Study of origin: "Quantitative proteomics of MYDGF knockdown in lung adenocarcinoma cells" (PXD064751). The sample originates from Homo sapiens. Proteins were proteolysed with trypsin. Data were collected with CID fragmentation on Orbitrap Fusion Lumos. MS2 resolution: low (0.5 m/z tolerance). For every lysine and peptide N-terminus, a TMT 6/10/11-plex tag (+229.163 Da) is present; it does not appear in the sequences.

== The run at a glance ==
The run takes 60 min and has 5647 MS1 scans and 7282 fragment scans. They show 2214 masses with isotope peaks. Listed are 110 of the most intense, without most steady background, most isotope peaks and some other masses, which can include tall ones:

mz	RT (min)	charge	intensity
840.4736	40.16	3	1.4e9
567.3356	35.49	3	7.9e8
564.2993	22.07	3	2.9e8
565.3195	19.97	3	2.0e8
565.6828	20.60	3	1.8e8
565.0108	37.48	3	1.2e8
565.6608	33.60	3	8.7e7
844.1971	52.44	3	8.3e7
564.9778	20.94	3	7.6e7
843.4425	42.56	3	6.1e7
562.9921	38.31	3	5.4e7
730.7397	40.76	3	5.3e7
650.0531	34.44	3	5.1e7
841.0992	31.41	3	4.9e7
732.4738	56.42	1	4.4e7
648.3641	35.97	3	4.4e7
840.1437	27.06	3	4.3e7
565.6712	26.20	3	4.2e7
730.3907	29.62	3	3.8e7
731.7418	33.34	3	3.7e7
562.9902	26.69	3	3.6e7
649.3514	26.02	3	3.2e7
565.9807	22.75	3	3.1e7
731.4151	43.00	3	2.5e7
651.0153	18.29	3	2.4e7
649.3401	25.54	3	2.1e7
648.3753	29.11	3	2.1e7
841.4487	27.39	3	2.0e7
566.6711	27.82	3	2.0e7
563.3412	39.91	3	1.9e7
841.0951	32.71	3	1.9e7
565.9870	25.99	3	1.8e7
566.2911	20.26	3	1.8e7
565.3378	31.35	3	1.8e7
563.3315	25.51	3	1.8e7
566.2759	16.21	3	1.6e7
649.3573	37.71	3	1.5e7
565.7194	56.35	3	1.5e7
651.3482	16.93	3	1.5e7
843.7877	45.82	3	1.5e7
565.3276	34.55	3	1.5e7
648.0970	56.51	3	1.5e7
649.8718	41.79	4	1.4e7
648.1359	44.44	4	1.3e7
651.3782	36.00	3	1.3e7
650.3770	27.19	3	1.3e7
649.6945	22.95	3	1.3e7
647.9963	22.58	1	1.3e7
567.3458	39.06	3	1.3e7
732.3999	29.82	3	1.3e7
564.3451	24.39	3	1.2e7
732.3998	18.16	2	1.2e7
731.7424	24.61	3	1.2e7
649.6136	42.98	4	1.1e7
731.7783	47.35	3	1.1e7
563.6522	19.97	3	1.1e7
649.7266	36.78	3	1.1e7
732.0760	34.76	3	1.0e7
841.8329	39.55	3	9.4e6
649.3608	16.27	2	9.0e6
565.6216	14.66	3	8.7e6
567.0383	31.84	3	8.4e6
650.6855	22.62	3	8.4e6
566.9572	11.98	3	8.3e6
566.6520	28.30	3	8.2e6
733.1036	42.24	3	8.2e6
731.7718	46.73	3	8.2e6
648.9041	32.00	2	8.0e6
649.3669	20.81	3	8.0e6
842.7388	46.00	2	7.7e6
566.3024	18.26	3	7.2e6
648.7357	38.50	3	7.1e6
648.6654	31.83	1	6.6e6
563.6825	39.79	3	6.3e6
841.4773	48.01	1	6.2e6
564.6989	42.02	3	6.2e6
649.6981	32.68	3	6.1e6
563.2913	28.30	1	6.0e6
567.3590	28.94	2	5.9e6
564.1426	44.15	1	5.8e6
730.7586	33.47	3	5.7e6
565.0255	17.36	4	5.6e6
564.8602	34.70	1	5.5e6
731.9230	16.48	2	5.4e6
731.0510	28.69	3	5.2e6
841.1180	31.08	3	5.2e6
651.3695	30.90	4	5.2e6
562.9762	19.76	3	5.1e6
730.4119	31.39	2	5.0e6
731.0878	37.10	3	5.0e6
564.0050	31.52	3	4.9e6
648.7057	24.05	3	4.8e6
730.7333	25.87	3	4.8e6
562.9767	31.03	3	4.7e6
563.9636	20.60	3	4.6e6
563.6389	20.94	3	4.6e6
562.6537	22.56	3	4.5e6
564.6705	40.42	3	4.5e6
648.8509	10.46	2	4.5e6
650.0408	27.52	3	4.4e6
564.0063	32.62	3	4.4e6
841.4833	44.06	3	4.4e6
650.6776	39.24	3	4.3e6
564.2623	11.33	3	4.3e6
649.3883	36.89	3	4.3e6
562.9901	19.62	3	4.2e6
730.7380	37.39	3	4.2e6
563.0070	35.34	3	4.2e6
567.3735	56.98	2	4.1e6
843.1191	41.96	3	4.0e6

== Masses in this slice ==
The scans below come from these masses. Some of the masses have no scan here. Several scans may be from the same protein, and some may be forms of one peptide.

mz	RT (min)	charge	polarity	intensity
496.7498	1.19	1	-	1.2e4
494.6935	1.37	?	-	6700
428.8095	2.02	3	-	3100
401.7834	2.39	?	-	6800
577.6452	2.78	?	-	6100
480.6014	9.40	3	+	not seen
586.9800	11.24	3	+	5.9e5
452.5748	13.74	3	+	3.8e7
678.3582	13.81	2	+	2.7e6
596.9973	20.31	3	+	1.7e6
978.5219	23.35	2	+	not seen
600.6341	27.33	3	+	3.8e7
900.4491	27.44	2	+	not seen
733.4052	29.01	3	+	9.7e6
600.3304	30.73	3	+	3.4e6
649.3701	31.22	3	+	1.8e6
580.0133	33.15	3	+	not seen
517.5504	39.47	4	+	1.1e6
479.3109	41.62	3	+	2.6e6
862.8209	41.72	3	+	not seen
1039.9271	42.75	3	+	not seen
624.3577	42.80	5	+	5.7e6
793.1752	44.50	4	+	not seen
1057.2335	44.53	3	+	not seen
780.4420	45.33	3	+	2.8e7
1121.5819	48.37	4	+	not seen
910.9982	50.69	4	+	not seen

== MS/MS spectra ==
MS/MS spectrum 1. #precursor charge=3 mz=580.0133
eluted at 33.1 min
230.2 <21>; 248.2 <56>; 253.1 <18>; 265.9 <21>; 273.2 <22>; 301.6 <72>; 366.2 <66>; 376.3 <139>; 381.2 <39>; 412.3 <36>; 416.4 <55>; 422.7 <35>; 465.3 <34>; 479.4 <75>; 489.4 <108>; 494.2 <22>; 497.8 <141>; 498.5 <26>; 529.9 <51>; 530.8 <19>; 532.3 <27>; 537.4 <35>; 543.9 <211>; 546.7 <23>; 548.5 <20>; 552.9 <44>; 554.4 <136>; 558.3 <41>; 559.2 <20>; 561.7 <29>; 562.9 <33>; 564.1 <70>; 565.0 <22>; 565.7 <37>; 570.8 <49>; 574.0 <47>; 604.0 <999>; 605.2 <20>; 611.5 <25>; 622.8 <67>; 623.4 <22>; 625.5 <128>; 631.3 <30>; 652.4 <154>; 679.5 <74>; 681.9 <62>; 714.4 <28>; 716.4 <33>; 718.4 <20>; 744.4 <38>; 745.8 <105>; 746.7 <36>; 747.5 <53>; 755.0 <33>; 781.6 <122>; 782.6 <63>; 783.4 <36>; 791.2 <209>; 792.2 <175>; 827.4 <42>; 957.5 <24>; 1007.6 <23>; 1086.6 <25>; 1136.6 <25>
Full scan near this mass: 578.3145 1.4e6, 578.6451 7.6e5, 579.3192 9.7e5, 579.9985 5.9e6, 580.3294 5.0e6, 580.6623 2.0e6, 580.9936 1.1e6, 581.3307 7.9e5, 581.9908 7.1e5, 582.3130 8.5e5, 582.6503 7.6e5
Best match: TRDELIEYIK - 0.99
From: Coiled-coil domain-containing protein 91 (CCDC91, Q7Z6B0)
Interpreted peaks: 376.3: y1, 479.4: b6(2+), 489.4: y2, 543.9: b7(2+), 625.5: b8(2+), 652.4: y3, 681.9: b9(2+), 714.4: b4-NH3, 781.6: y4, 782.6: y4 M+1, 957.5: b6, 1007.6: y6, 1086.6: b7, 1136.6: y7

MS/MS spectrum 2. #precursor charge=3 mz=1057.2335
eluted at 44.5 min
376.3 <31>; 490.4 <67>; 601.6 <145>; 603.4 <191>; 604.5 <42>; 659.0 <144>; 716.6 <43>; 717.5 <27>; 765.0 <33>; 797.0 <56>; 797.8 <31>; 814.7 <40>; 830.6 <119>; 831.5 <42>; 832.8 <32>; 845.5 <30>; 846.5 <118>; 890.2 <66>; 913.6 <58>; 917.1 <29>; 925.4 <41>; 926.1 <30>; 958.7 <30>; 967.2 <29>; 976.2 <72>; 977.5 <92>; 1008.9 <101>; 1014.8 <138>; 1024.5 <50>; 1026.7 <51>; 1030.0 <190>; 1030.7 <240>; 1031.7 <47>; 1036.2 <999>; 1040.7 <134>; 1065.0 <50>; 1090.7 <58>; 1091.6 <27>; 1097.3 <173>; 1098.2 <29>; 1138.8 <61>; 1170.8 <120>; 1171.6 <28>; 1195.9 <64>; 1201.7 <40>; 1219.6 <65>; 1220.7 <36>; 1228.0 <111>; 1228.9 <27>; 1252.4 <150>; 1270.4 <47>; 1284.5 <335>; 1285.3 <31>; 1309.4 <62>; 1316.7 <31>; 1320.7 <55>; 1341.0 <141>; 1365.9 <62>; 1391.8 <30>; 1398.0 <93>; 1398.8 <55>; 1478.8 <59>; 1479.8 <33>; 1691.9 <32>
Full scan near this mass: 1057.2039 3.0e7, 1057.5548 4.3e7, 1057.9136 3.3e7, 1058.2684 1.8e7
Best match: RLFAQLAGDDM(+15.99)EVSATELM(+15.99)NILNK - 0.99
From: Calpain small subunit 1 (CAPNS1, P04632)
Interpreted peaks: 376.3: y1, 490.4: y2, 601.6: b9(2+), 603.4: y3, 604.5: y3 M+1, 659.0: b10(2+), 716.6: y4, 797.0: b12(2+), 830.6: y5, 831.5: y5 M+1, 845.5: b5, 846.5: b13(2+), 890.2: b14(2+), 925.4: b15(2+), 958.7: b6, 977.5: y6, 1040.7: b17(2+), 1090.7: y7, 1091.6: y7 M+1, 1097.3: b18(2+), 1170.8: b19(2+), 1219.6: y8, 1220.7: y8 M+1, 1228.0: b20(2+), 1284.5: b21(2+), 1316.7: b10, 1320.7: y9, 1341.0: b22(2+), 1391.8: y10, 1398.0: b23(2+), 1478.8: y11, 1479.8: y11 M+1, 1691.9: b13

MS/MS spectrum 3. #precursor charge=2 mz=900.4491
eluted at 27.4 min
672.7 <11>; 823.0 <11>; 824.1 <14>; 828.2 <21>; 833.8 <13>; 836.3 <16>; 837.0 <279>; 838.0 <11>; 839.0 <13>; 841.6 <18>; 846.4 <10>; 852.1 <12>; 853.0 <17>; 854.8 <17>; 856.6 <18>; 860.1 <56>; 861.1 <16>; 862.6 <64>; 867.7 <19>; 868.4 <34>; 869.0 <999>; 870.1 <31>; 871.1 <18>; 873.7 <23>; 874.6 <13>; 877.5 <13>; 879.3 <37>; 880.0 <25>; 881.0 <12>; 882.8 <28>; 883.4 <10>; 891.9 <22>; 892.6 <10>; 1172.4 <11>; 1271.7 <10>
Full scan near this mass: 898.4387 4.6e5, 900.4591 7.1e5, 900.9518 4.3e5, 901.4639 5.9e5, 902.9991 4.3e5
Best match: YHFNM(+15.99)GLLM(+15.99)GEAR - 0.60
From: Glutamine--tRNA ligase (QARS1, P47897), if the peptide is right
Interpreted peaks: 862.6: y8

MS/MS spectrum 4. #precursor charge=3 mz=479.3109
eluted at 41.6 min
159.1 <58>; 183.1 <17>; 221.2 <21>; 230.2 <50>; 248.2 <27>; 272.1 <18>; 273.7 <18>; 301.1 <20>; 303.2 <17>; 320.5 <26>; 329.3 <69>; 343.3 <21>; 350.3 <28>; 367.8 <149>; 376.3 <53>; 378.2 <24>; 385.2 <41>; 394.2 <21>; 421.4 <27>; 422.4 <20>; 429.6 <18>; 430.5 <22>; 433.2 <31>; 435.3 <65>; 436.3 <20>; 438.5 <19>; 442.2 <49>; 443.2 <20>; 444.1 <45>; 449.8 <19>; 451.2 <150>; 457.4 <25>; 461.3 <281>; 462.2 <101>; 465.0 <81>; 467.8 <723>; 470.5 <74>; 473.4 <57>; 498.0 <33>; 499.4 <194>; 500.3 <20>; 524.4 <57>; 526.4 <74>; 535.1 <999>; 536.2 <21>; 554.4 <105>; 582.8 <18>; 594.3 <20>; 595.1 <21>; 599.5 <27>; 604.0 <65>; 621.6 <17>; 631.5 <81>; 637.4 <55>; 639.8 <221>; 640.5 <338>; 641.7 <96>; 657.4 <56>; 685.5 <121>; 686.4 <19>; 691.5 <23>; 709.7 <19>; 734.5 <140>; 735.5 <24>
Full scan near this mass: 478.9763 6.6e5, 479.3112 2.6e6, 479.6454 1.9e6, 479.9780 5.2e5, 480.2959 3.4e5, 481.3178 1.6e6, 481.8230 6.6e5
Best match: VLGWPLRLPR - 0.99
From: Isoform 2 of [F-actin]-monooxygenase MICAL2 (MICAL2, O94851-2) (or a close relative)
Interpreted peaks: 159.1: imm W, 329.3: b1, 376.3: y6(2+), 385.2: y3, 442.2: b2, 443.2: b2 M+1, 498.0: y8(2+), 499.4: b3, 500.3: b3 M+1, 526.4: b7(2+), 554.4: y9(2+), 631.5: b9(2+), 685.5: b4, 686.4: b4 M+1, 734.5: y6-NH3, 735.5: y6-NH3 M+1

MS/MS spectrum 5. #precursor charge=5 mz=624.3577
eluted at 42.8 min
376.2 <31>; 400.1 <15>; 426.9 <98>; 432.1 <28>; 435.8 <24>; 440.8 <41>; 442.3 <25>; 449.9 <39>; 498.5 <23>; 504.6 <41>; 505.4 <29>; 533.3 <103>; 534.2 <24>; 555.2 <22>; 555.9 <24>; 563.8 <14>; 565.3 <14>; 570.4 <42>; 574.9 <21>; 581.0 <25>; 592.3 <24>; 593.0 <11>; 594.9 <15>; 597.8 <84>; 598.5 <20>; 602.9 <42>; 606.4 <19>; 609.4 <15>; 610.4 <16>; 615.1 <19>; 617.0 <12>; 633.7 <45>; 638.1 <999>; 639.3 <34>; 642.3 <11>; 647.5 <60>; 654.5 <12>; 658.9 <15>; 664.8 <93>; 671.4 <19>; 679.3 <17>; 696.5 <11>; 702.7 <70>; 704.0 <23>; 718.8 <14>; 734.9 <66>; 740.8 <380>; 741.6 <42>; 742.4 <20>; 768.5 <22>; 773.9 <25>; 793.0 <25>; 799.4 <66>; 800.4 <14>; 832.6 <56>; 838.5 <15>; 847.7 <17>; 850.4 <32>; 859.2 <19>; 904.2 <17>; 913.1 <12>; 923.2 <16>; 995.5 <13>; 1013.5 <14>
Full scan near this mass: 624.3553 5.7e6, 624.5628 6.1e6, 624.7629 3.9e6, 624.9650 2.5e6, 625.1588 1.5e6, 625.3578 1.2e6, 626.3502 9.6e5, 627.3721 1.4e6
Best match: VIQGDGVDINTLQEIVEGM(+15.99)KQK - 0.99
From: Nicotinamide phosphoribosyltransferase (NAMPT, P43490)
Interpreted peaks: 376.2: y1, 442.3: b2, 533.3: y5(2+), 570.4: b3, 597.8: y6(2+), 664.8: y13(3+), 740.8: y15(3+), 799.4: b6, 800.4: b6 M+1

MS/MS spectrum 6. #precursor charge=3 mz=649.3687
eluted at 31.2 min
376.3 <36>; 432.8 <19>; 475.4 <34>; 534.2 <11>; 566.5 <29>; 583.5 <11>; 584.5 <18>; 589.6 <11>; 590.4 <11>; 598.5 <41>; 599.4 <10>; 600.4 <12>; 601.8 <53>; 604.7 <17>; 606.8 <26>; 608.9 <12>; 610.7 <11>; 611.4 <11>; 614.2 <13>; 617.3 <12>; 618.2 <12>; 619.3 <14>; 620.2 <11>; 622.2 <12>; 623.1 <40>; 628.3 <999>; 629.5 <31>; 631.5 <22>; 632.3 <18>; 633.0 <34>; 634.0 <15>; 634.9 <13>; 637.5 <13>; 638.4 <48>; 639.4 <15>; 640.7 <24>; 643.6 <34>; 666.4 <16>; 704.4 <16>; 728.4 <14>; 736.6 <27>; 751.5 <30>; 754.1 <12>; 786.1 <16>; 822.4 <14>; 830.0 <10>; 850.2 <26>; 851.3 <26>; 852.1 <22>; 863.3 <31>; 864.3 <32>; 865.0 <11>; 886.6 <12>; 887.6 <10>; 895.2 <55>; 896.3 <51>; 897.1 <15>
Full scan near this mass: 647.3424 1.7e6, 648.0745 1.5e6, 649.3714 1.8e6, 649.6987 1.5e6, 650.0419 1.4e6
Best match: YGREEM(+15.99)LALYVK - 0.90
From: GRB10-interacting GYF protein 1 (GIGYF1, O75420)
Interpreted peaks: 376.3: y1, 475.4: y2, 598.5: b8(2+), 638.4: y3, 639.4: y3 M+1, 736.6: b10(2+), 751.5: y4

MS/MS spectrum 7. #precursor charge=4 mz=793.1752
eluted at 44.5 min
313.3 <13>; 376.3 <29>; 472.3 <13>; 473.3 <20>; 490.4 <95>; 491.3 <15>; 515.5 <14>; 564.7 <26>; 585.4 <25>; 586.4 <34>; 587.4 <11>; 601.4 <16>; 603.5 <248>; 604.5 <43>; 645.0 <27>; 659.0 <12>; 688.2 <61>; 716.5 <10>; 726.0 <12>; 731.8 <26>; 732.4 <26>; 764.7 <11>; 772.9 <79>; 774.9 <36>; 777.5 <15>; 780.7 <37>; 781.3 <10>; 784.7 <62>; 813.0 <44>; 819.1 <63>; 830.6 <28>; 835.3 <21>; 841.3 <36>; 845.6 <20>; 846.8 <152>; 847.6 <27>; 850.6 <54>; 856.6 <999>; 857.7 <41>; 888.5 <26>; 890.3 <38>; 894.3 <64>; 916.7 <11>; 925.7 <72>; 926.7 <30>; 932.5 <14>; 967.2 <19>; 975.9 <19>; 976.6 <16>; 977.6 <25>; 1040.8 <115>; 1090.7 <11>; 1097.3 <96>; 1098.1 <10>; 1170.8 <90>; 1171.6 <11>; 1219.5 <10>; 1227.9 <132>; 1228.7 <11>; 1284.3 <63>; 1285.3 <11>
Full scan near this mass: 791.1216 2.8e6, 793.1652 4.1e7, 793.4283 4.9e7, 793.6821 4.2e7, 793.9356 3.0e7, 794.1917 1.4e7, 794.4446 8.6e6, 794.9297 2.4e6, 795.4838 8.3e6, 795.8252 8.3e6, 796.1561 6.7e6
The same neutral mass as scan 2, in a different charge state and at about the same time. Recurring here: that scan's b19(2+), b20(2+), b21(2+), y1, y2, y3, y5 and y6.
Best match: RLFAQLAGDDM(+15.99)EVSATELM(+15.99)NILNK - 0.99
From: Calpain small subunit 1 (CAPNS1, P04632)
Interpreted peaks: 376.3: y1, 473.3: y2-NH3, 490.4: y2, 491.3: y2 M+1, 585.4: y3-H2O, 586.4: y3-NH3, 587.4: y3-NH3 M+1, 603.5: y3, 604.5: y3 M+1, 732.4: b11(2+), 830.6: y5, 846.8: b13(2+), 856.6: b21(3+), 890.3: b14(2+), 925.7: b15(2+), 977.6: y6, 1040.8: b17(2+), 1097.3: b18(2+), 1170.8: b19(2+), 1227.9: b20(2+), 1284.3: b21(2+)

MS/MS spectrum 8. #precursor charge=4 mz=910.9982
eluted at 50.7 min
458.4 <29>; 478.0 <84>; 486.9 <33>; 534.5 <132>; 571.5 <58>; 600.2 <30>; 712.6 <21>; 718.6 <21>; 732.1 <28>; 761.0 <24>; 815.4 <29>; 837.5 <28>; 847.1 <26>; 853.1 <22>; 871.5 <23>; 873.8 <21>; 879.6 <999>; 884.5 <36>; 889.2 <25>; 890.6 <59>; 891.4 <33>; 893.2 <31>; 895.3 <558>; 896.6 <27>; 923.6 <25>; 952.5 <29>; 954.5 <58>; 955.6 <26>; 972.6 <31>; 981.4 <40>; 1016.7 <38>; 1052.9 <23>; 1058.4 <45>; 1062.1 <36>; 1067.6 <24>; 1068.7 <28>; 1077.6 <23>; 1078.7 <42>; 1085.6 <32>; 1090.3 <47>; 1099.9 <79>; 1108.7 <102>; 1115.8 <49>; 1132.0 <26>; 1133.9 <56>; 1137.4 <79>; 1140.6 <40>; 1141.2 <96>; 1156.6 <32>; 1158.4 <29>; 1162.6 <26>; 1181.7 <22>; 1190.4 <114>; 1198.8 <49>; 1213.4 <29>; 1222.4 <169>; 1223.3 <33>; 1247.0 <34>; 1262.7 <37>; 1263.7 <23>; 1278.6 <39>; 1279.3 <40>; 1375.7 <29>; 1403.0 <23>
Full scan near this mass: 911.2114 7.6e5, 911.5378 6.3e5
Best match: DLITQATLLYTM(+15.99)ADKIIM(+15.99)YDQNHLLGR - 0.99
From: RNA polymerase-associated protein CTR9 homolog (CTR9, Q6PD62)
Interpreted peaks: 478.0: b7-H2O(2+), 534.5: b8-H2O(2+), 571.5: b3, 837.5: y7, 871.5: b6, 923.6: y13(2+), 952.5: y8, 1016.7: y15(2+), 1085.6: b8, 1090.3: y16(2+), 1133.9: b16(2+), 1140.6: y17(2+), 1190.4: b17(2+), 1198.8: b9, 1222.4: y18(2+), 1262.7: y10, 1375.7: y11, 1403.0: b20(2+)

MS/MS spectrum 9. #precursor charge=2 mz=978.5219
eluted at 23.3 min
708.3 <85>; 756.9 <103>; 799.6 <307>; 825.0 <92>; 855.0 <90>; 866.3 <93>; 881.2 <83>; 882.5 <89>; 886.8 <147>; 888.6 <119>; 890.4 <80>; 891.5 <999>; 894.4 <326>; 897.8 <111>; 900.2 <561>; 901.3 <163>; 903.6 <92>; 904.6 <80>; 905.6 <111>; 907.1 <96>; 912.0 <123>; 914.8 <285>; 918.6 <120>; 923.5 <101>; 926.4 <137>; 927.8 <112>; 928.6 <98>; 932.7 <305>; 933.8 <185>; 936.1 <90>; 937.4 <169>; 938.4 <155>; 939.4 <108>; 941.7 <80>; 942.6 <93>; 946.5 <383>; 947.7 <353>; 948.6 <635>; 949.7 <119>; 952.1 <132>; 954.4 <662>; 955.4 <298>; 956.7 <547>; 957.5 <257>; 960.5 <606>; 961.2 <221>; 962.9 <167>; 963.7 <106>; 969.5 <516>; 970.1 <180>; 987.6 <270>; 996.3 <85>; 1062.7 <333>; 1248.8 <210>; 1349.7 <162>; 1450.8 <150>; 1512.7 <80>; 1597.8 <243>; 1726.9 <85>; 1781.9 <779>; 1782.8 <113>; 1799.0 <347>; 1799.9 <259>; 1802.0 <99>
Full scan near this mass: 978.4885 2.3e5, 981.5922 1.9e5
Best match: EFTTGENFKGPDR - 0.99
From: Sulfhydryl oxidase 2 (QSOX2, Q6ZRP7)
Interpreted peaks: 708.3: b4, 756.9: b9(2+), 799.6: y12(2+), 891.5: b12(2+), 894.4: b6, 948.6: y6, 949.7: y6 M+1, 969.5: precursor-H2O(2+), 1062.7: y7, 1248.8: y9, 1349.7: y10, 1450.8: y11, 1512.7: b9, 1597.8: y12, 1781.9: b12, 1782.8: b12 M+1

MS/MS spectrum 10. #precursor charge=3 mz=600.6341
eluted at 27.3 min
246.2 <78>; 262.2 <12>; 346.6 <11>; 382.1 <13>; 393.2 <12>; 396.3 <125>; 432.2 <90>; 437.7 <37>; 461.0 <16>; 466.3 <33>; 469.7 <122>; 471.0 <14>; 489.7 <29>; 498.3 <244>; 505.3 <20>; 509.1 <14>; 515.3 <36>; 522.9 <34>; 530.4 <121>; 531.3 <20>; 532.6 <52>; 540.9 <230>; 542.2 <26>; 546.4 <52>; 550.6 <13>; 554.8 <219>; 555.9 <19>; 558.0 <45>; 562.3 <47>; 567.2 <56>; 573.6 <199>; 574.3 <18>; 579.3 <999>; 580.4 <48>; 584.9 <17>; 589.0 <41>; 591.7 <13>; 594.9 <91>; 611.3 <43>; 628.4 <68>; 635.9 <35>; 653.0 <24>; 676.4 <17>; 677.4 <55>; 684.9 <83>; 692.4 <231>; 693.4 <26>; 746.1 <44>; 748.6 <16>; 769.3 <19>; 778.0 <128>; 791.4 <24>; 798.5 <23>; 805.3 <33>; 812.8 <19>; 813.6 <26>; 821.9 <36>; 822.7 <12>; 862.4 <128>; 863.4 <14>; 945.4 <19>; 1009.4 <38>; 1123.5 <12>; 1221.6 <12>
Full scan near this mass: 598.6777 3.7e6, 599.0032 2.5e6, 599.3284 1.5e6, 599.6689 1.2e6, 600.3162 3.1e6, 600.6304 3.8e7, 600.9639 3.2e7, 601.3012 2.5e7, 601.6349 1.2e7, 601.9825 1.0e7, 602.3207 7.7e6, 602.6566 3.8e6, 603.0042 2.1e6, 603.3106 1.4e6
Best match: YHFNM(+15.99)GLLM(+15.99)GEAR - 0.99
From: Glutamine--tRNA ligase (QARS1, P47897)
Interpreted peaks: 246.2: y2, 396.3: b4(2+), 432.2: y4, 469.7: b5(2+), 498.3: b6(2+), 505.3: y9(2+), 530.4: b2, 531.3: b2 M+1, 554.8: b7(2+), 579.3: y5, 580.4: y5 M+1, 594.9: precursor-H2O(3+), 611.3: b8(2+), 635.9: y11(2+), 677.4: b3, 684.9: b9(2+), 692.4: y6, 693.4: y6 M+1, 778.0: b11(2+), 791.4: b4, 813.6: b12(2+), 862.4: y8, 863.4: y8 M+1, 1009.4: y9, 1123.5: y10

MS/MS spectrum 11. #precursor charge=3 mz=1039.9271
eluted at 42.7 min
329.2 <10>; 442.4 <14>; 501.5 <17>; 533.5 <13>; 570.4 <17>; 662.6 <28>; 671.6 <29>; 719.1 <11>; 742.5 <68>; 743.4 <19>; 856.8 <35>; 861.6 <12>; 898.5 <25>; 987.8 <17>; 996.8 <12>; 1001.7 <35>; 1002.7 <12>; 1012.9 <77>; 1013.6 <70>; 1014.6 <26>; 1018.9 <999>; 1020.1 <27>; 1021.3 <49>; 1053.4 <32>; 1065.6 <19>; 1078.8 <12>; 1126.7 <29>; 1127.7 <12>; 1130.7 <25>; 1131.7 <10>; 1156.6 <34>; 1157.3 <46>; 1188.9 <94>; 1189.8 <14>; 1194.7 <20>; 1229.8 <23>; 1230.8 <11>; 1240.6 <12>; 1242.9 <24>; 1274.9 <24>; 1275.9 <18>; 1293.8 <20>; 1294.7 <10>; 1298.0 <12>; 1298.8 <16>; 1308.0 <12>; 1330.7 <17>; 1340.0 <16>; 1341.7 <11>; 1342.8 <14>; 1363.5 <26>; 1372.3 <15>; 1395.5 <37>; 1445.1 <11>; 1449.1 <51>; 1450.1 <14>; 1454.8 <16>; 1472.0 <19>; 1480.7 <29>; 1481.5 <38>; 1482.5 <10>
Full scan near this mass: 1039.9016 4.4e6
Best match: VIQGDGVDINTLQEIVEGM(+15.99)KQK - 0.99
From: Nicotinamide phosphoribosyltransferase (NAMPT, P43490)
Interpreted peaks: 662.6: b11-H2O(2+), 671.6: b11(2+), 742.5: b5, 743.4: b5 M+1, 856.8: b14(2+), 898.5: b7, 1013.6: b8, 1014.6: b8 M+1, 1018.9: b17-NH3(2+), 1053.4: y14(2+), 1126.7: b9, 1127.7: b9 M+1, 1188.9: y17(2+), 1194.7: y6, 1274.9: y19(2+), 1395.5: y21(2+)

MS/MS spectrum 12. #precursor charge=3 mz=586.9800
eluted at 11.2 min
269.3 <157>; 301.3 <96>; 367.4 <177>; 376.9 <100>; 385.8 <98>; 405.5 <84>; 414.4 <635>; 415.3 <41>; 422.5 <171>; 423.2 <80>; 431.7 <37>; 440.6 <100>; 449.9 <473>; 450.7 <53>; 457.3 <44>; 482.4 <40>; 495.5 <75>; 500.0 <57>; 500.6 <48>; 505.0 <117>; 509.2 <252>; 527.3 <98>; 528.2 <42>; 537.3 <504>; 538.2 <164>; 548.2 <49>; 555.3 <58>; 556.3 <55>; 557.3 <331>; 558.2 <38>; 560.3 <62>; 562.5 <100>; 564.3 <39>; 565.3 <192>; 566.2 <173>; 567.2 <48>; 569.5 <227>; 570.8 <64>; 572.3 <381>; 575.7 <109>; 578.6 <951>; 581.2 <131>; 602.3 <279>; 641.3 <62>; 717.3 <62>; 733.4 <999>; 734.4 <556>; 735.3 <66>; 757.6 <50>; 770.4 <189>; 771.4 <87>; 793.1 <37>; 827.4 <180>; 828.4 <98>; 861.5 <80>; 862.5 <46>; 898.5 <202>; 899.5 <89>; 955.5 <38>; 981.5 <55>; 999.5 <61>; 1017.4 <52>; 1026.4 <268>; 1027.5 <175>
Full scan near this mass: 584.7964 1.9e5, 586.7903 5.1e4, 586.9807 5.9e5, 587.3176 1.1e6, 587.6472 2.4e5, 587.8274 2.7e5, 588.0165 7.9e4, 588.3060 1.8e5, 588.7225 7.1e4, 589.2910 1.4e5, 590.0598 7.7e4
Best match: APEGGEGAQPVPGHAR - 0.99
From: BCL-6 corepressor (BCOR, Q6W2J9)
Interpreted peaks: 269.3: y5(2+), 301.3: b1, 367.4: y7(2+), 414.4: b7(2+), 423.2: y4-NH3, 449.9: b8(2+), 505.0: b9-H2O(2+), 509.2: b3-H2O, 527.3: b3, 528.2: b3 M+1, 537.3: y5, 538.2: y5 M+1, 562.5: b10(2+), 581.2: precursor-H2O(3+), 641.3: b5, 733.4: y7, 734.4: y7 M+1, 757.6: b14(2+), 770.4: b6, 771.4: b6 M+1, 793.1: b15(2+), 827.4: b7, 828.4: b7 M+1, 861.5: y8, 862.5: y8 M+1, 898.5: b8, 899.5: b8 M+1, 1026.4: b9, 1027.5: b9 M+1

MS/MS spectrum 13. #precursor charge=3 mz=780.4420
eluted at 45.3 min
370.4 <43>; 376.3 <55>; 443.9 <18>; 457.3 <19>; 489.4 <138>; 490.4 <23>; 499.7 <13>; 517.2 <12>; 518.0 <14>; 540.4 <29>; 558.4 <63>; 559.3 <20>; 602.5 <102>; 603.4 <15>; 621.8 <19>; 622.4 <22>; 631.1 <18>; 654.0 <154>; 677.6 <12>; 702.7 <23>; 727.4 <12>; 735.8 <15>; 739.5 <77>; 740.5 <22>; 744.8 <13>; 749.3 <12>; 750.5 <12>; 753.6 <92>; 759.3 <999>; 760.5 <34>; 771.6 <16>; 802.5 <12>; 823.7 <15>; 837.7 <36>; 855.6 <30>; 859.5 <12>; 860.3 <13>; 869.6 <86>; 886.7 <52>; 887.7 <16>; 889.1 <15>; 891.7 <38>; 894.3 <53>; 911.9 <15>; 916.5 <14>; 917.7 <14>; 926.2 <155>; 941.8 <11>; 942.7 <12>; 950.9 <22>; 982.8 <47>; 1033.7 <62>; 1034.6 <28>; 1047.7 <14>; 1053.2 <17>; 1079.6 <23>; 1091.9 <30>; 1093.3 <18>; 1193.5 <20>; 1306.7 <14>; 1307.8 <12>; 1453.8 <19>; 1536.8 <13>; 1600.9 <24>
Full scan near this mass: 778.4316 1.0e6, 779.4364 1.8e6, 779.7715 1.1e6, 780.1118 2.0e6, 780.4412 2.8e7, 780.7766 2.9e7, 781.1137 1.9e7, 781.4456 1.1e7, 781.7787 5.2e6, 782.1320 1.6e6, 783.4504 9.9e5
Best match: NLTPM(+15.99)NYNIFFHLLK - 0.99
From: Dimethyladenosine transferase 2, mitochondrial (TFB2M, Q9H5Q4)
Interpreted peaks: 370.4: y4(2+), 376.3: y1, 489.4: y2, 490.4: y2 M+1, 558.4: b3, 559.3: b3 M+1, 602.5: y3, 603.4: y3 M+1, 654.0: b9(2+), 739.5: y4, 740.5: y4 M+1, 869.6: b12(2+) or y5-NH3, 886.7: y5, 887.7: y5 M+1, 891.7: y12(2+), 926.2: b13(2+), 982.8: b14(2+), 1033.7: y6, 1034.6: y6 M+1, 1079.6: b7, 1306.7: b9, 1307.8: b9 M+1, 1453.8: b10, 1600.9: b11

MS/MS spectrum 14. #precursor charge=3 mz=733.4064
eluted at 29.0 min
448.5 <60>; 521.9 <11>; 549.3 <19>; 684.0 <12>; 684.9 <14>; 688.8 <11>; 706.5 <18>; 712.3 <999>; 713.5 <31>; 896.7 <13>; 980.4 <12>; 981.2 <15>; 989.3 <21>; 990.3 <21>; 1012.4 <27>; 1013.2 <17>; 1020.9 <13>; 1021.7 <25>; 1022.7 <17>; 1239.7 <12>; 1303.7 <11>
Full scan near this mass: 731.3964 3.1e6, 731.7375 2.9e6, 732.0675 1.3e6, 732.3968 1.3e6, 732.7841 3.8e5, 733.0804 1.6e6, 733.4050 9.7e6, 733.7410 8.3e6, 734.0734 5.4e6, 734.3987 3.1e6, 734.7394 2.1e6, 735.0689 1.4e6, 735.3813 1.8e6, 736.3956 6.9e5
Best match: LM(+15.99)QQLLESDKYAER - 0.60
From: Stalled ribosome sensor GCN1 (GCN1, Q92616), if the peptide is right
Interpreted peaks: 448.5: y5(2+), 1012.4: b13(2+), 1303.7: b9

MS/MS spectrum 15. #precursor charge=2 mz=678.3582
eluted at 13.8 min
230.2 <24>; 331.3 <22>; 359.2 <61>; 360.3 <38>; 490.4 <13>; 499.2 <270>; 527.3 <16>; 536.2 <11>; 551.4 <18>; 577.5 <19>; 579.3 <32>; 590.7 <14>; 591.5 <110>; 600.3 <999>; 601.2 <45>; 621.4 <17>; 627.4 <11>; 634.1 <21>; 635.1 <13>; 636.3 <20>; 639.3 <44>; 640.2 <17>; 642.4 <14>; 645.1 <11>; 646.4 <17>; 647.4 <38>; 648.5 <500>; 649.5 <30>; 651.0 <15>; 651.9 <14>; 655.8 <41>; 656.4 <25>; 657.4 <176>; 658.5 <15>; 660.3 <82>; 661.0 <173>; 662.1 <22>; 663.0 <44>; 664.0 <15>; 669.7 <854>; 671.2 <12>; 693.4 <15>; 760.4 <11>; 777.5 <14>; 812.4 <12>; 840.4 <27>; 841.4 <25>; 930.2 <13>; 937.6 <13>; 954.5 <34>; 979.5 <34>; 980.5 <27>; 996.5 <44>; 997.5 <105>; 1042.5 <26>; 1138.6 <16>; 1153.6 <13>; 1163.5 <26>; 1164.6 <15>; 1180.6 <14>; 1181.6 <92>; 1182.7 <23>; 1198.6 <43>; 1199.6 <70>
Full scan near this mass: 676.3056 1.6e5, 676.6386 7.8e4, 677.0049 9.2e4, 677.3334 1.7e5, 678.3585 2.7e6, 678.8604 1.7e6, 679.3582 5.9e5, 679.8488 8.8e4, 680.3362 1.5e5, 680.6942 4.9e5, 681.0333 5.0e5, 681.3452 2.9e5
Best match: EGYGGFRGQR - 0.99
From: Nucleolar RNA helicase 2 (DDX21, Q9NR30)
Interpreted peaks: 331.3: a1, 359.2: b1, 499.2: y9(2+) or y4-NH3, 579.3: b3, 591.5: b9(2+), 636.3: b4, 669.7: precursor-H2O(2+), 693.4: b5, 840.4: b6, 996.5: b7, 997.5: y9, 1163.5: b9-H2O, 1181.6: b9, 1182.7: b9 M+1

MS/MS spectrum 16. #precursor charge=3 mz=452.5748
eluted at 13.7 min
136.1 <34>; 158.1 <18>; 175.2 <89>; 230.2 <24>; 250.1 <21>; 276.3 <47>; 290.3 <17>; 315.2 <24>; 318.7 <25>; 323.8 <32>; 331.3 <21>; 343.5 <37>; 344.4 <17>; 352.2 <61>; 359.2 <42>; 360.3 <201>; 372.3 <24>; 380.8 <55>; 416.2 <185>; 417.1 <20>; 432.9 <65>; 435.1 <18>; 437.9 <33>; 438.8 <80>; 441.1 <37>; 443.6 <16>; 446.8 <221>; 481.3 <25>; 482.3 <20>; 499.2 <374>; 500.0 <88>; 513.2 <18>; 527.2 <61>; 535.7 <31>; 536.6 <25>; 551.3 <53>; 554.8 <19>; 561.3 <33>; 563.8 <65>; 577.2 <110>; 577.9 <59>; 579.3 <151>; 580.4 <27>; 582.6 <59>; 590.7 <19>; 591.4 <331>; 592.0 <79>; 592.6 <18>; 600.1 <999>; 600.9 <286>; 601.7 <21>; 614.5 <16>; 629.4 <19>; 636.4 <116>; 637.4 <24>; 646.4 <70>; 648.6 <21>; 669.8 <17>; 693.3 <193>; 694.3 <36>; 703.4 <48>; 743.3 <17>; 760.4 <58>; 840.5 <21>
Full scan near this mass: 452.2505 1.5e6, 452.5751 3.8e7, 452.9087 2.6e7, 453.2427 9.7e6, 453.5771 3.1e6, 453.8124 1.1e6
Same neutral mass as scan 15, at another charge and at about the same time. Shared peaks include scan 15's b1, b3, b4, b5, b6 and b9(2+).
Best match: EGYGGFRGQR - 0.99
From: Nucleolar RNA helicase 2 (DDX21, Q9NR30)
Interpreted peaks: 136.1: imm Y, 175.2: y1, 331.3: a1, 359.2: b1, 360.3: y3, 416.2: b2, 417.1: b2 M+1, 446.8: precursor-H2O(3+), 499.2: y9(2+) or b7(2+), 551.3: a3, 561.3: b3-H2O, 579.3: b3, 580.4: b3 M+1, 591.4: b9(2+), 636.4: b4, 637.4: b4 M+1, 646.4: y5-NH3, 693.3: b5, 694.3: b5 M+1, 703.4: y6-NH3, 760.4: y7-NH3, 840.5: b6

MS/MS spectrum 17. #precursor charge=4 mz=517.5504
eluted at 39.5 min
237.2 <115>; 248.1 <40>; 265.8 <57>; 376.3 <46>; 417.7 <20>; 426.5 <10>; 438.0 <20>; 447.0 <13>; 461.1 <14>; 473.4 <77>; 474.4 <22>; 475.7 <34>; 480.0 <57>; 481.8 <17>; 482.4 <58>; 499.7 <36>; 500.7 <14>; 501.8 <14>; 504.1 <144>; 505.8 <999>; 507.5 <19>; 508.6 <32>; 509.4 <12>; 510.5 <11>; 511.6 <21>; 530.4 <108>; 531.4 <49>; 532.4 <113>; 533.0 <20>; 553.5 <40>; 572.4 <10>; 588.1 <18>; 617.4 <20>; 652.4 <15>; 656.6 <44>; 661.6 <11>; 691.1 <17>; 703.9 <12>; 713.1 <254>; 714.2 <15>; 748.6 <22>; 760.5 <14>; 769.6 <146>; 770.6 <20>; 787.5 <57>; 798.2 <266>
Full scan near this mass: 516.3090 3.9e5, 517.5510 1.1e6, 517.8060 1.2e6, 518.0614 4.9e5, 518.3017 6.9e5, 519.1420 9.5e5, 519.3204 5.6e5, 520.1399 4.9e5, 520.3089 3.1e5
Best match: NEVDM(+15.99)QVLHLLGPK - 0.99
From: Glutamine--tRNA ligase (QARS1, P47897)
Interpreted peaks: 237.2: y2(2+) or b2(2+), 265.8: y3(2+), 376.3: y1, 504.1: y7(2+), 530.4: y3, 532.4: y12(3+), 553.5: y8(2+), 617.4: y9(2+), 656.6: b9(2+), 713.1: b10(2+), 748.6: y11(2+), 769.6: b11(2+), 798.2: y12(2+) or b12(2+)

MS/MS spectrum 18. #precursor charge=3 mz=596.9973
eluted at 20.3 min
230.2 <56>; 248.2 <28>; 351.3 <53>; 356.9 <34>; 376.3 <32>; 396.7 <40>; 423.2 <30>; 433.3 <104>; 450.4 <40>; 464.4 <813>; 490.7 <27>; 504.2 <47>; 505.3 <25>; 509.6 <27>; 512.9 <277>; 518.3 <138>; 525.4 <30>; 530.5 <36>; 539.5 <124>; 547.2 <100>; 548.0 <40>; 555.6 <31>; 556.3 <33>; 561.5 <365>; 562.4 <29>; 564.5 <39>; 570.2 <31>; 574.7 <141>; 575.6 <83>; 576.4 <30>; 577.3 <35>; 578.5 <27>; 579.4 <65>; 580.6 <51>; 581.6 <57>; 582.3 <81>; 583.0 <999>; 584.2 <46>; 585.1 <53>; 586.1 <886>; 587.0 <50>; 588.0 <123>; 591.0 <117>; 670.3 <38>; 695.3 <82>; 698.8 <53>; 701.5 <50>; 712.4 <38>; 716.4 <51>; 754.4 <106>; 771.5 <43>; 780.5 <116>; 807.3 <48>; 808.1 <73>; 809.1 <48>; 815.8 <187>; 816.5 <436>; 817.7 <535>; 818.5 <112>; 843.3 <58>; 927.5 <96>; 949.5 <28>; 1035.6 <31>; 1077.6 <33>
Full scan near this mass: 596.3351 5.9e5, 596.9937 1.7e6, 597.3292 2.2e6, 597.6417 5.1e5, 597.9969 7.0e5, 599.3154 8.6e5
Best match: YYRPPEGTYGK - 0.90
From: Inositol polyphosphate 4-phosphatase type II (INPP4B, O15327)
Interpreted peaks: 376.3: y1, 433.3: y2, 490.7: y7(2+), 518.3: b6(2+), 539.5: y8(2+), 547.2: b7(2+), 556.3: b2, 591.0: precursor-H2O(3+), 695.3: b3-NH3, 712.4: b3, 754.4: y5, 1035.6: b6, 1077.6: y8

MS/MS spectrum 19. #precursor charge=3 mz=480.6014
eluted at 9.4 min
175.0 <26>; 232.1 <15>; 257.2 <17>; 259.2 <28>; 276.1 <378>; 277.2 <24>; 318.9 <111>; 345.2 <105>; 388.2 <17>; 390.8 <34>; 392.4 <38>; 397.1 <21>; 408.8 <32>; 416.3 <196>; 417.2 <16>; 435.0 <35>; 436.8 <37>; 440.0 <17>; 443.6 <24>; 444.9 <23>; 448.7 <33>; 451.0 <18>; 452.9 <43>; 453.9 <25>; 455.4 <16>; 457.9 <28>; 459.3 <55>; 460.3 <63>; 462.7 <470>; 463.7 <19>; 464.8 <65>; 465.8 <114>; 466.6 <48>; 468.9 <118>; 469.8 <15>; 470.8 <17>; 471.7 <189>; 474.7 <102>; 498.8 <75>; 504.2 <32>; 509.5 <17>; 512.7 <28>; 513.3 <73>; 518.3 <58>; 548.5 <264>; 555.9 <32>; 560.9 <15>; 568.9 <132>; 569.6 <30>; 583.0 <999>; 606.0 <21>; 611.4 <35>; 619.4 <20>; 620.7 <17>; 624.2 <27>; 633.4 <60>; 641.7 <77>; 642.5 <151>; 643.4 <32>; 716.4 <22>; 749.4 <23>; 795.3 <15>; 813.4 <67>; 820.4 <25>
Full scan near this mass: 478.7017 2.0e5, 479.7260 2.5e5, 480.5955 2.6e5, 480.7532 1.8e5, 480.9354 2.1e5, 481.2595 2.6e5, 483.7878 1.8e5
Best match: DAPPPTRAETR - 0.80
From: U1 small nuclear ribonucleoprotein 70 kDa (SNRNP70, P08621), if the peptide is right
Interpreted peaks: 175.0: y1, 259.2: y2-NH3, 276.1: y2, 345.2: b1, 416.3: b2, 417.2: b2 M+1, 459.3: y4-NH3, 474.7: precursor-H2O(3+), 513.3: b3, 518.3: b8(2+), 548.5: y10(2+), 583.0: b9(2+), 633.4: b10(2+)

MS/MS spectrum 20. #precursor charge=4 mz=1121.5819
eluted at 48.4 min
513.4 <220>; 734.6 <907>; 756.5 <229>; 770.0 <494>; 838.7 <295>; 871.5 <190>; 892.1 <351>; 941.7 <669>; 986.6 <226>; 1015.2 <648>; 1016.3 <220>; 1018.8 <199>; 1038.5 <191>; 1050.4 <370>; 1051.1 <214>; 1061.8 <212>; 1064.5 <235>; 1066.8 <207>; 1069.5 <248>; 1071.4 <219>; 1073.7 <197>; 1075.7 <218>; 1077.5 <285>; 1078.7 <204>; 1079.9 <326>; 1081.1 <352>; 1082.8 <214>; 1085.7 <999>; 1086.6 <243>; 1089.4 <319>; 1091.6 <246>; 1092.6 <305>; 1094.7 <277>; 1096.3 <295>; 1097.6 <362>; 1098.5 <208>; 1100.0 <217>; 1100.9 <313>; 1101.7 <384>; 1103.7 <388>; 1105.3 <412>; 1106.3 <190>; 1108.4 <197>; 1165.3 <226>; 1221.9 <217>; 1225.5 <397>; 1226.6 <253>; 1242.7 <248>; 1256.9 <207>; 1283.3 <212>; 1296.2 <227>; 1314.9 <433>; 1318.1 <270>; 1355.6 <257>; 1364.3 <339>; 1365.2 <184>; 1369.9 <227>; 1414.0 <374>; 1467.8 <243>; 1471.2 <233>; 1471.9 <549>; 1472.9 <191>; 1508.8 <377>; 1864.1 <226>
Best match: EGDLSTKYDAPFVFAEVNADVVDWIQQDDGSVHK selected as M+1 - 0.98
From: Protein-glutamine gamma-glutamyltransferase 2 (TGM2, P21980)
Interpreted peaks: 513.4: y2, 734.6: b9(2+), 756.5: y5, 770.0: b10(2+), 871.5: y6, 892.1: b12(2+), 941.7: b13(2+), 986.6: y7, 1015.2: b14(2+), 1221.9: b18(2+), 1242.7: y9, 1314.9: b20(2+), 1318.1: y31(3+), 1355.6: y10, 1364.3: b21(2+), 1414.0: b22(2+), 1467.8: b9, 1471.2: b23(2+), 1864.1: b29(2+) or b13-H2O

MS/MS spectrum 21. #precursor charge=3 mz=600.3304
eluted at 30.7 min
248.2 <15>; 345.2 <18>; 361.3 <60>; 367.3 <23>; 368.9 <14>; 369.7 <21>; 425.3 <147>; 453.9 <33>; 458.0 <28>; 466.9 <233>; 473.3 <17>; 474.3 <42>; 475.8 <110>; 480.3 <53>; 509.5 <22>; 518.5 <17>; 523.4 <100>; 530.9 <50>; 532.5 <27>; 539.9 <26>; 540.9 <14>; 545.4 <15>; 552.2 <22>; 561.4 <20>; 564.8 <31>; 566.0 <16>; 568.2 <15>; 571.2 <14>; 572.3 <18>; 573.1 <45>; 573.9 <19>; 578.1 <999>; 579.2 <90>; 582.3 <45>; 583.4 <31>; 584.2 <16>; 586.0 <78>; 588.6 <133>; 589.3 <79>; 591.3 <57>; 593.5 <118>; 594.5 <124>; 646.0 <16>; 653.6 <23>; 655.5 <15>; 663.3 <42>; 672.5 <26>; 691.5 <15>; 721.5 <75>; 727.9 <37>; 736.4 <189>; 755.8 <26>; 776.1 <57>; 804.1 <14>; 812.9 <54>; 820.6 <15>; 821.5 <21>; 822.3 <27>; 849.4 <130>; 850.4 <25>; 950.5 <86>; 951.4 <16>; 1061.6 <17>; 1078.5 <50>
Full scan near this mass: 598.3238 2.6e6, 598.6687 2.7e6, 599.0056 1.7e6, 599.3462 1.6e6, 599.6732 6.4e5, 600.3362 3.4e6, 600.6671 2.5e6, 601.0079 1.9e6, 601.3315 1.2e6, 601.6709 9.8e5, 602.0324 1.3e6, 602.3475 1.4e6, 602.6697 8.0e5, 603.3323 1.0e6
Best match: HILQQTLM(+15.99)DEGLR - 0.99
From: NGFI-A-binding protein 2 (NAB2, Q15742)
Interpreted peaks: 361.3: b4(2+), 367.3: b1, 425.3: y7(2+) or b5(2+), 466.9: b6-H2O(2+) or y8-H2O(2+), 474.3: y4, 475.8: b6(2+) or y8(2+), 480.3: b2, 523.4: b7-H2O(2+), 532.5: b7(2+), 539.9: y9(2+), 589.3: y5, 593.5: b3, 594.5: precursor-H2O(3+), 663.3: b9(2+), 721.5: b4, 727.9: b10(2+), 736.4: y6, 812.9: b12(2+), 821.5: a5, 849.4: y7, 850.4: y7 M+1, 950.5: y8, 951.4: y8 M+1, 1078.5: y9

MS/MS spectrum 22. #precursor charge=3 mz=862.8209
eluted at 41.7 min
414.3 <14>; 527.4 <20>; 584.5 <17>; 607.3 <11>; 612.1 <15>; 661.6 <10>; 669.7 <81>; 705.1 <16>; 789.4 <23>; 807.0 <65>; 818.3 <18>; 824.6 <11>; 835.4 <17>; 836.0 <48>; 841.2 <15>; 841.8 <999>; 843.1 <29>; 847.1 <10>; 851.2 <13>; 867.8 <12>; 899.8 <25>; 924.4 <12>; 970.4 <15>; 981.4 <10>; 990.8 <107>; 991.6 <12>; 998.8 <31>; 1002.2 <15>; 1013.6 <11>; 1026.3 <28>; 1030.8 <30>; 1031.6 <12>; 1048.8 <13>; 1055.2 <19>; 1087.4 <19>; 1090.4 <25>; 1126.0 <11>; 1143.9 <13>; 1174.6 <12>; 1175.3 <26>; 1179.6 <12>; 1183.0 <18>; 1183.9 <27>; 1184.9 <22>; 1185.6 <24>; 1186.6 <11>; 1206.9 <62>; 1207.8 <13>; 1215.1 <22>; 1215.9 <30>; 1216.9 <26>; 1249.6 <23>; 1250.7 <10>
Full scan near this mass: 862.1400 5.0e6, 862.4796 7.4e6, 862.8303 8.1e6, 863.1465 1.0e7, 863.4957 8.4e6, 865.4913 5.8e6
Best match: ALLGPALKDAM(+15.99)LELNASNDR - 0.90
From: Replication factor C subunit 2 (RFC2, P35250)
Interpreted peaks: 669.7: b9(2+), 789.4: y7, 899.8: b13(2+), 1030.8: y17(2+), 1206.9: b19(2+), 1249.6: y11, 1250.7: y11 M+1

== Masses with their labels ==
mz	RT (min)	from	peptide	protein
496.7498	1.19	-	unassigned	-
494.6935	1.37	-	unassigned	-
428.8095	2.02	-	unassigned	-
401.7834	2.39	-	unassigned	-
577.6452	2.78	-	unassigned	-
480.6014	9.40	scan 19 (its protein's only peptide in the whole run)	DAPPPTRAETR (uncertain)	SNRNP70, if the peptide is right (rests on one peptide)
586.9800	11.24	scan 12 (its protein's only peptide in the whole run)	APEGGEGAQPVPGHAR	BCOR (rests on one peptide)
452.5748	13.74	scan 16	EGYGGFRGQR	DDX21
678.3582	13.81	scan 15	EGYGGFRGQR	DDX21
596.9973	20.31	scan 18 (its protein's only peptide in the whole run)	YYRPPEGTYGK	INPP4B (rests on one peptide)
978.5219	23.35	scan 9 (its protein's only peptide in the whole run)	EFTTGENFKGPDR	QSOX2 (rests on one peptide)
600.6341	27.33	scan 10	YHFNM(+15.99)GLLM(+15.99)GEAR	QARS1
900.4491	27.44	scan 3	YHFNM(+15.99)GLLM(+15.99)GEAR (uncertain)	QARS1, if the peptide is right
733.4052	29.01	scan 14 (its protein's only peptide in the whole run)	LM(+15.99)QQLLESDKYAER (uncertain)	GCN1, if the peptide is right (rests on one peptide)
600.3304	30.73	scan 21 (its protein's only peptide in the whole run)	HILQQTLM(+15.99)DEGLR	NAB2 (rests on one peptide)
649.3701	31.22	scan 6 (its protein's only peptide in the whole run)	YGREEM(+15.99)LALYVK	GIGYF1 (rests on one peptide)
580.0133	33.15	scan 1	TRDELIEYIK	CCDC91
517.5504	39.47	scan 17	NEVDM(+15.99)QVLHLLGPK	QARS1
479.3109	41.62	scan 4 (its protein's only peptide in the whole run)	VLGWPLRLPR	MICAL2 (or a close relative) (rests on one peptide)
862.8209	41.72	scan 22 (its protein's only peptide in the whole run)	ALLGPALKDAM(+15.99)LELNASNDR	RFC2 (rests on one peptide)
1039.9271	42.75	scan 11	VIQGDGVDINTLQEIVEGM(+15.99)KQK	NAMPT
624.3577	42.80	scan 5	VIQGDGVDINTLQEIVEGM(+15.99)KQK	NAMPT
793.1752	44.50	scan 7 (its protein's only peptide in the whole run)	RLFAQLAGDDM(+15.99)EVSATELM(+15.99)NILNK	CAPNS1 (rests on one peptide)
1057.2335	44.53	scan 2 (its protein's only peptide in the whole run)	RLFAQLAGDDM(+15.99)EVSATELM(+15.99)NILNK	CAPNS1 (rests on one peptide)
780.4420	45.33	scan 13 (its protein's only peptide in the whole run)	NLTPM(+15.99)NYNIFFHLLK	TFB2M (rests on one peptide)
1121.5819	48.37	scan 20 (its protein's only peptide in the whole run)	EGDLSTKYDAPFVFAEVNADVVDWIQQDDGSVHK selected as M+1	TGM2 (rests on one peptide)
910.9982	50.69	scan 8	DLITQATLLYTM(+15.99)ADKIIM(+15.99)YDQNHLLGR	CTR9

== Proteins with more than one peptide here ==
- Scans 10 and 17: 2 peptides of Glutamine--tRNA ligase (QARS1, P47897). These scans cover residues 142-154 and 167-180 of its 775 residues. Scan 3 may belong here too.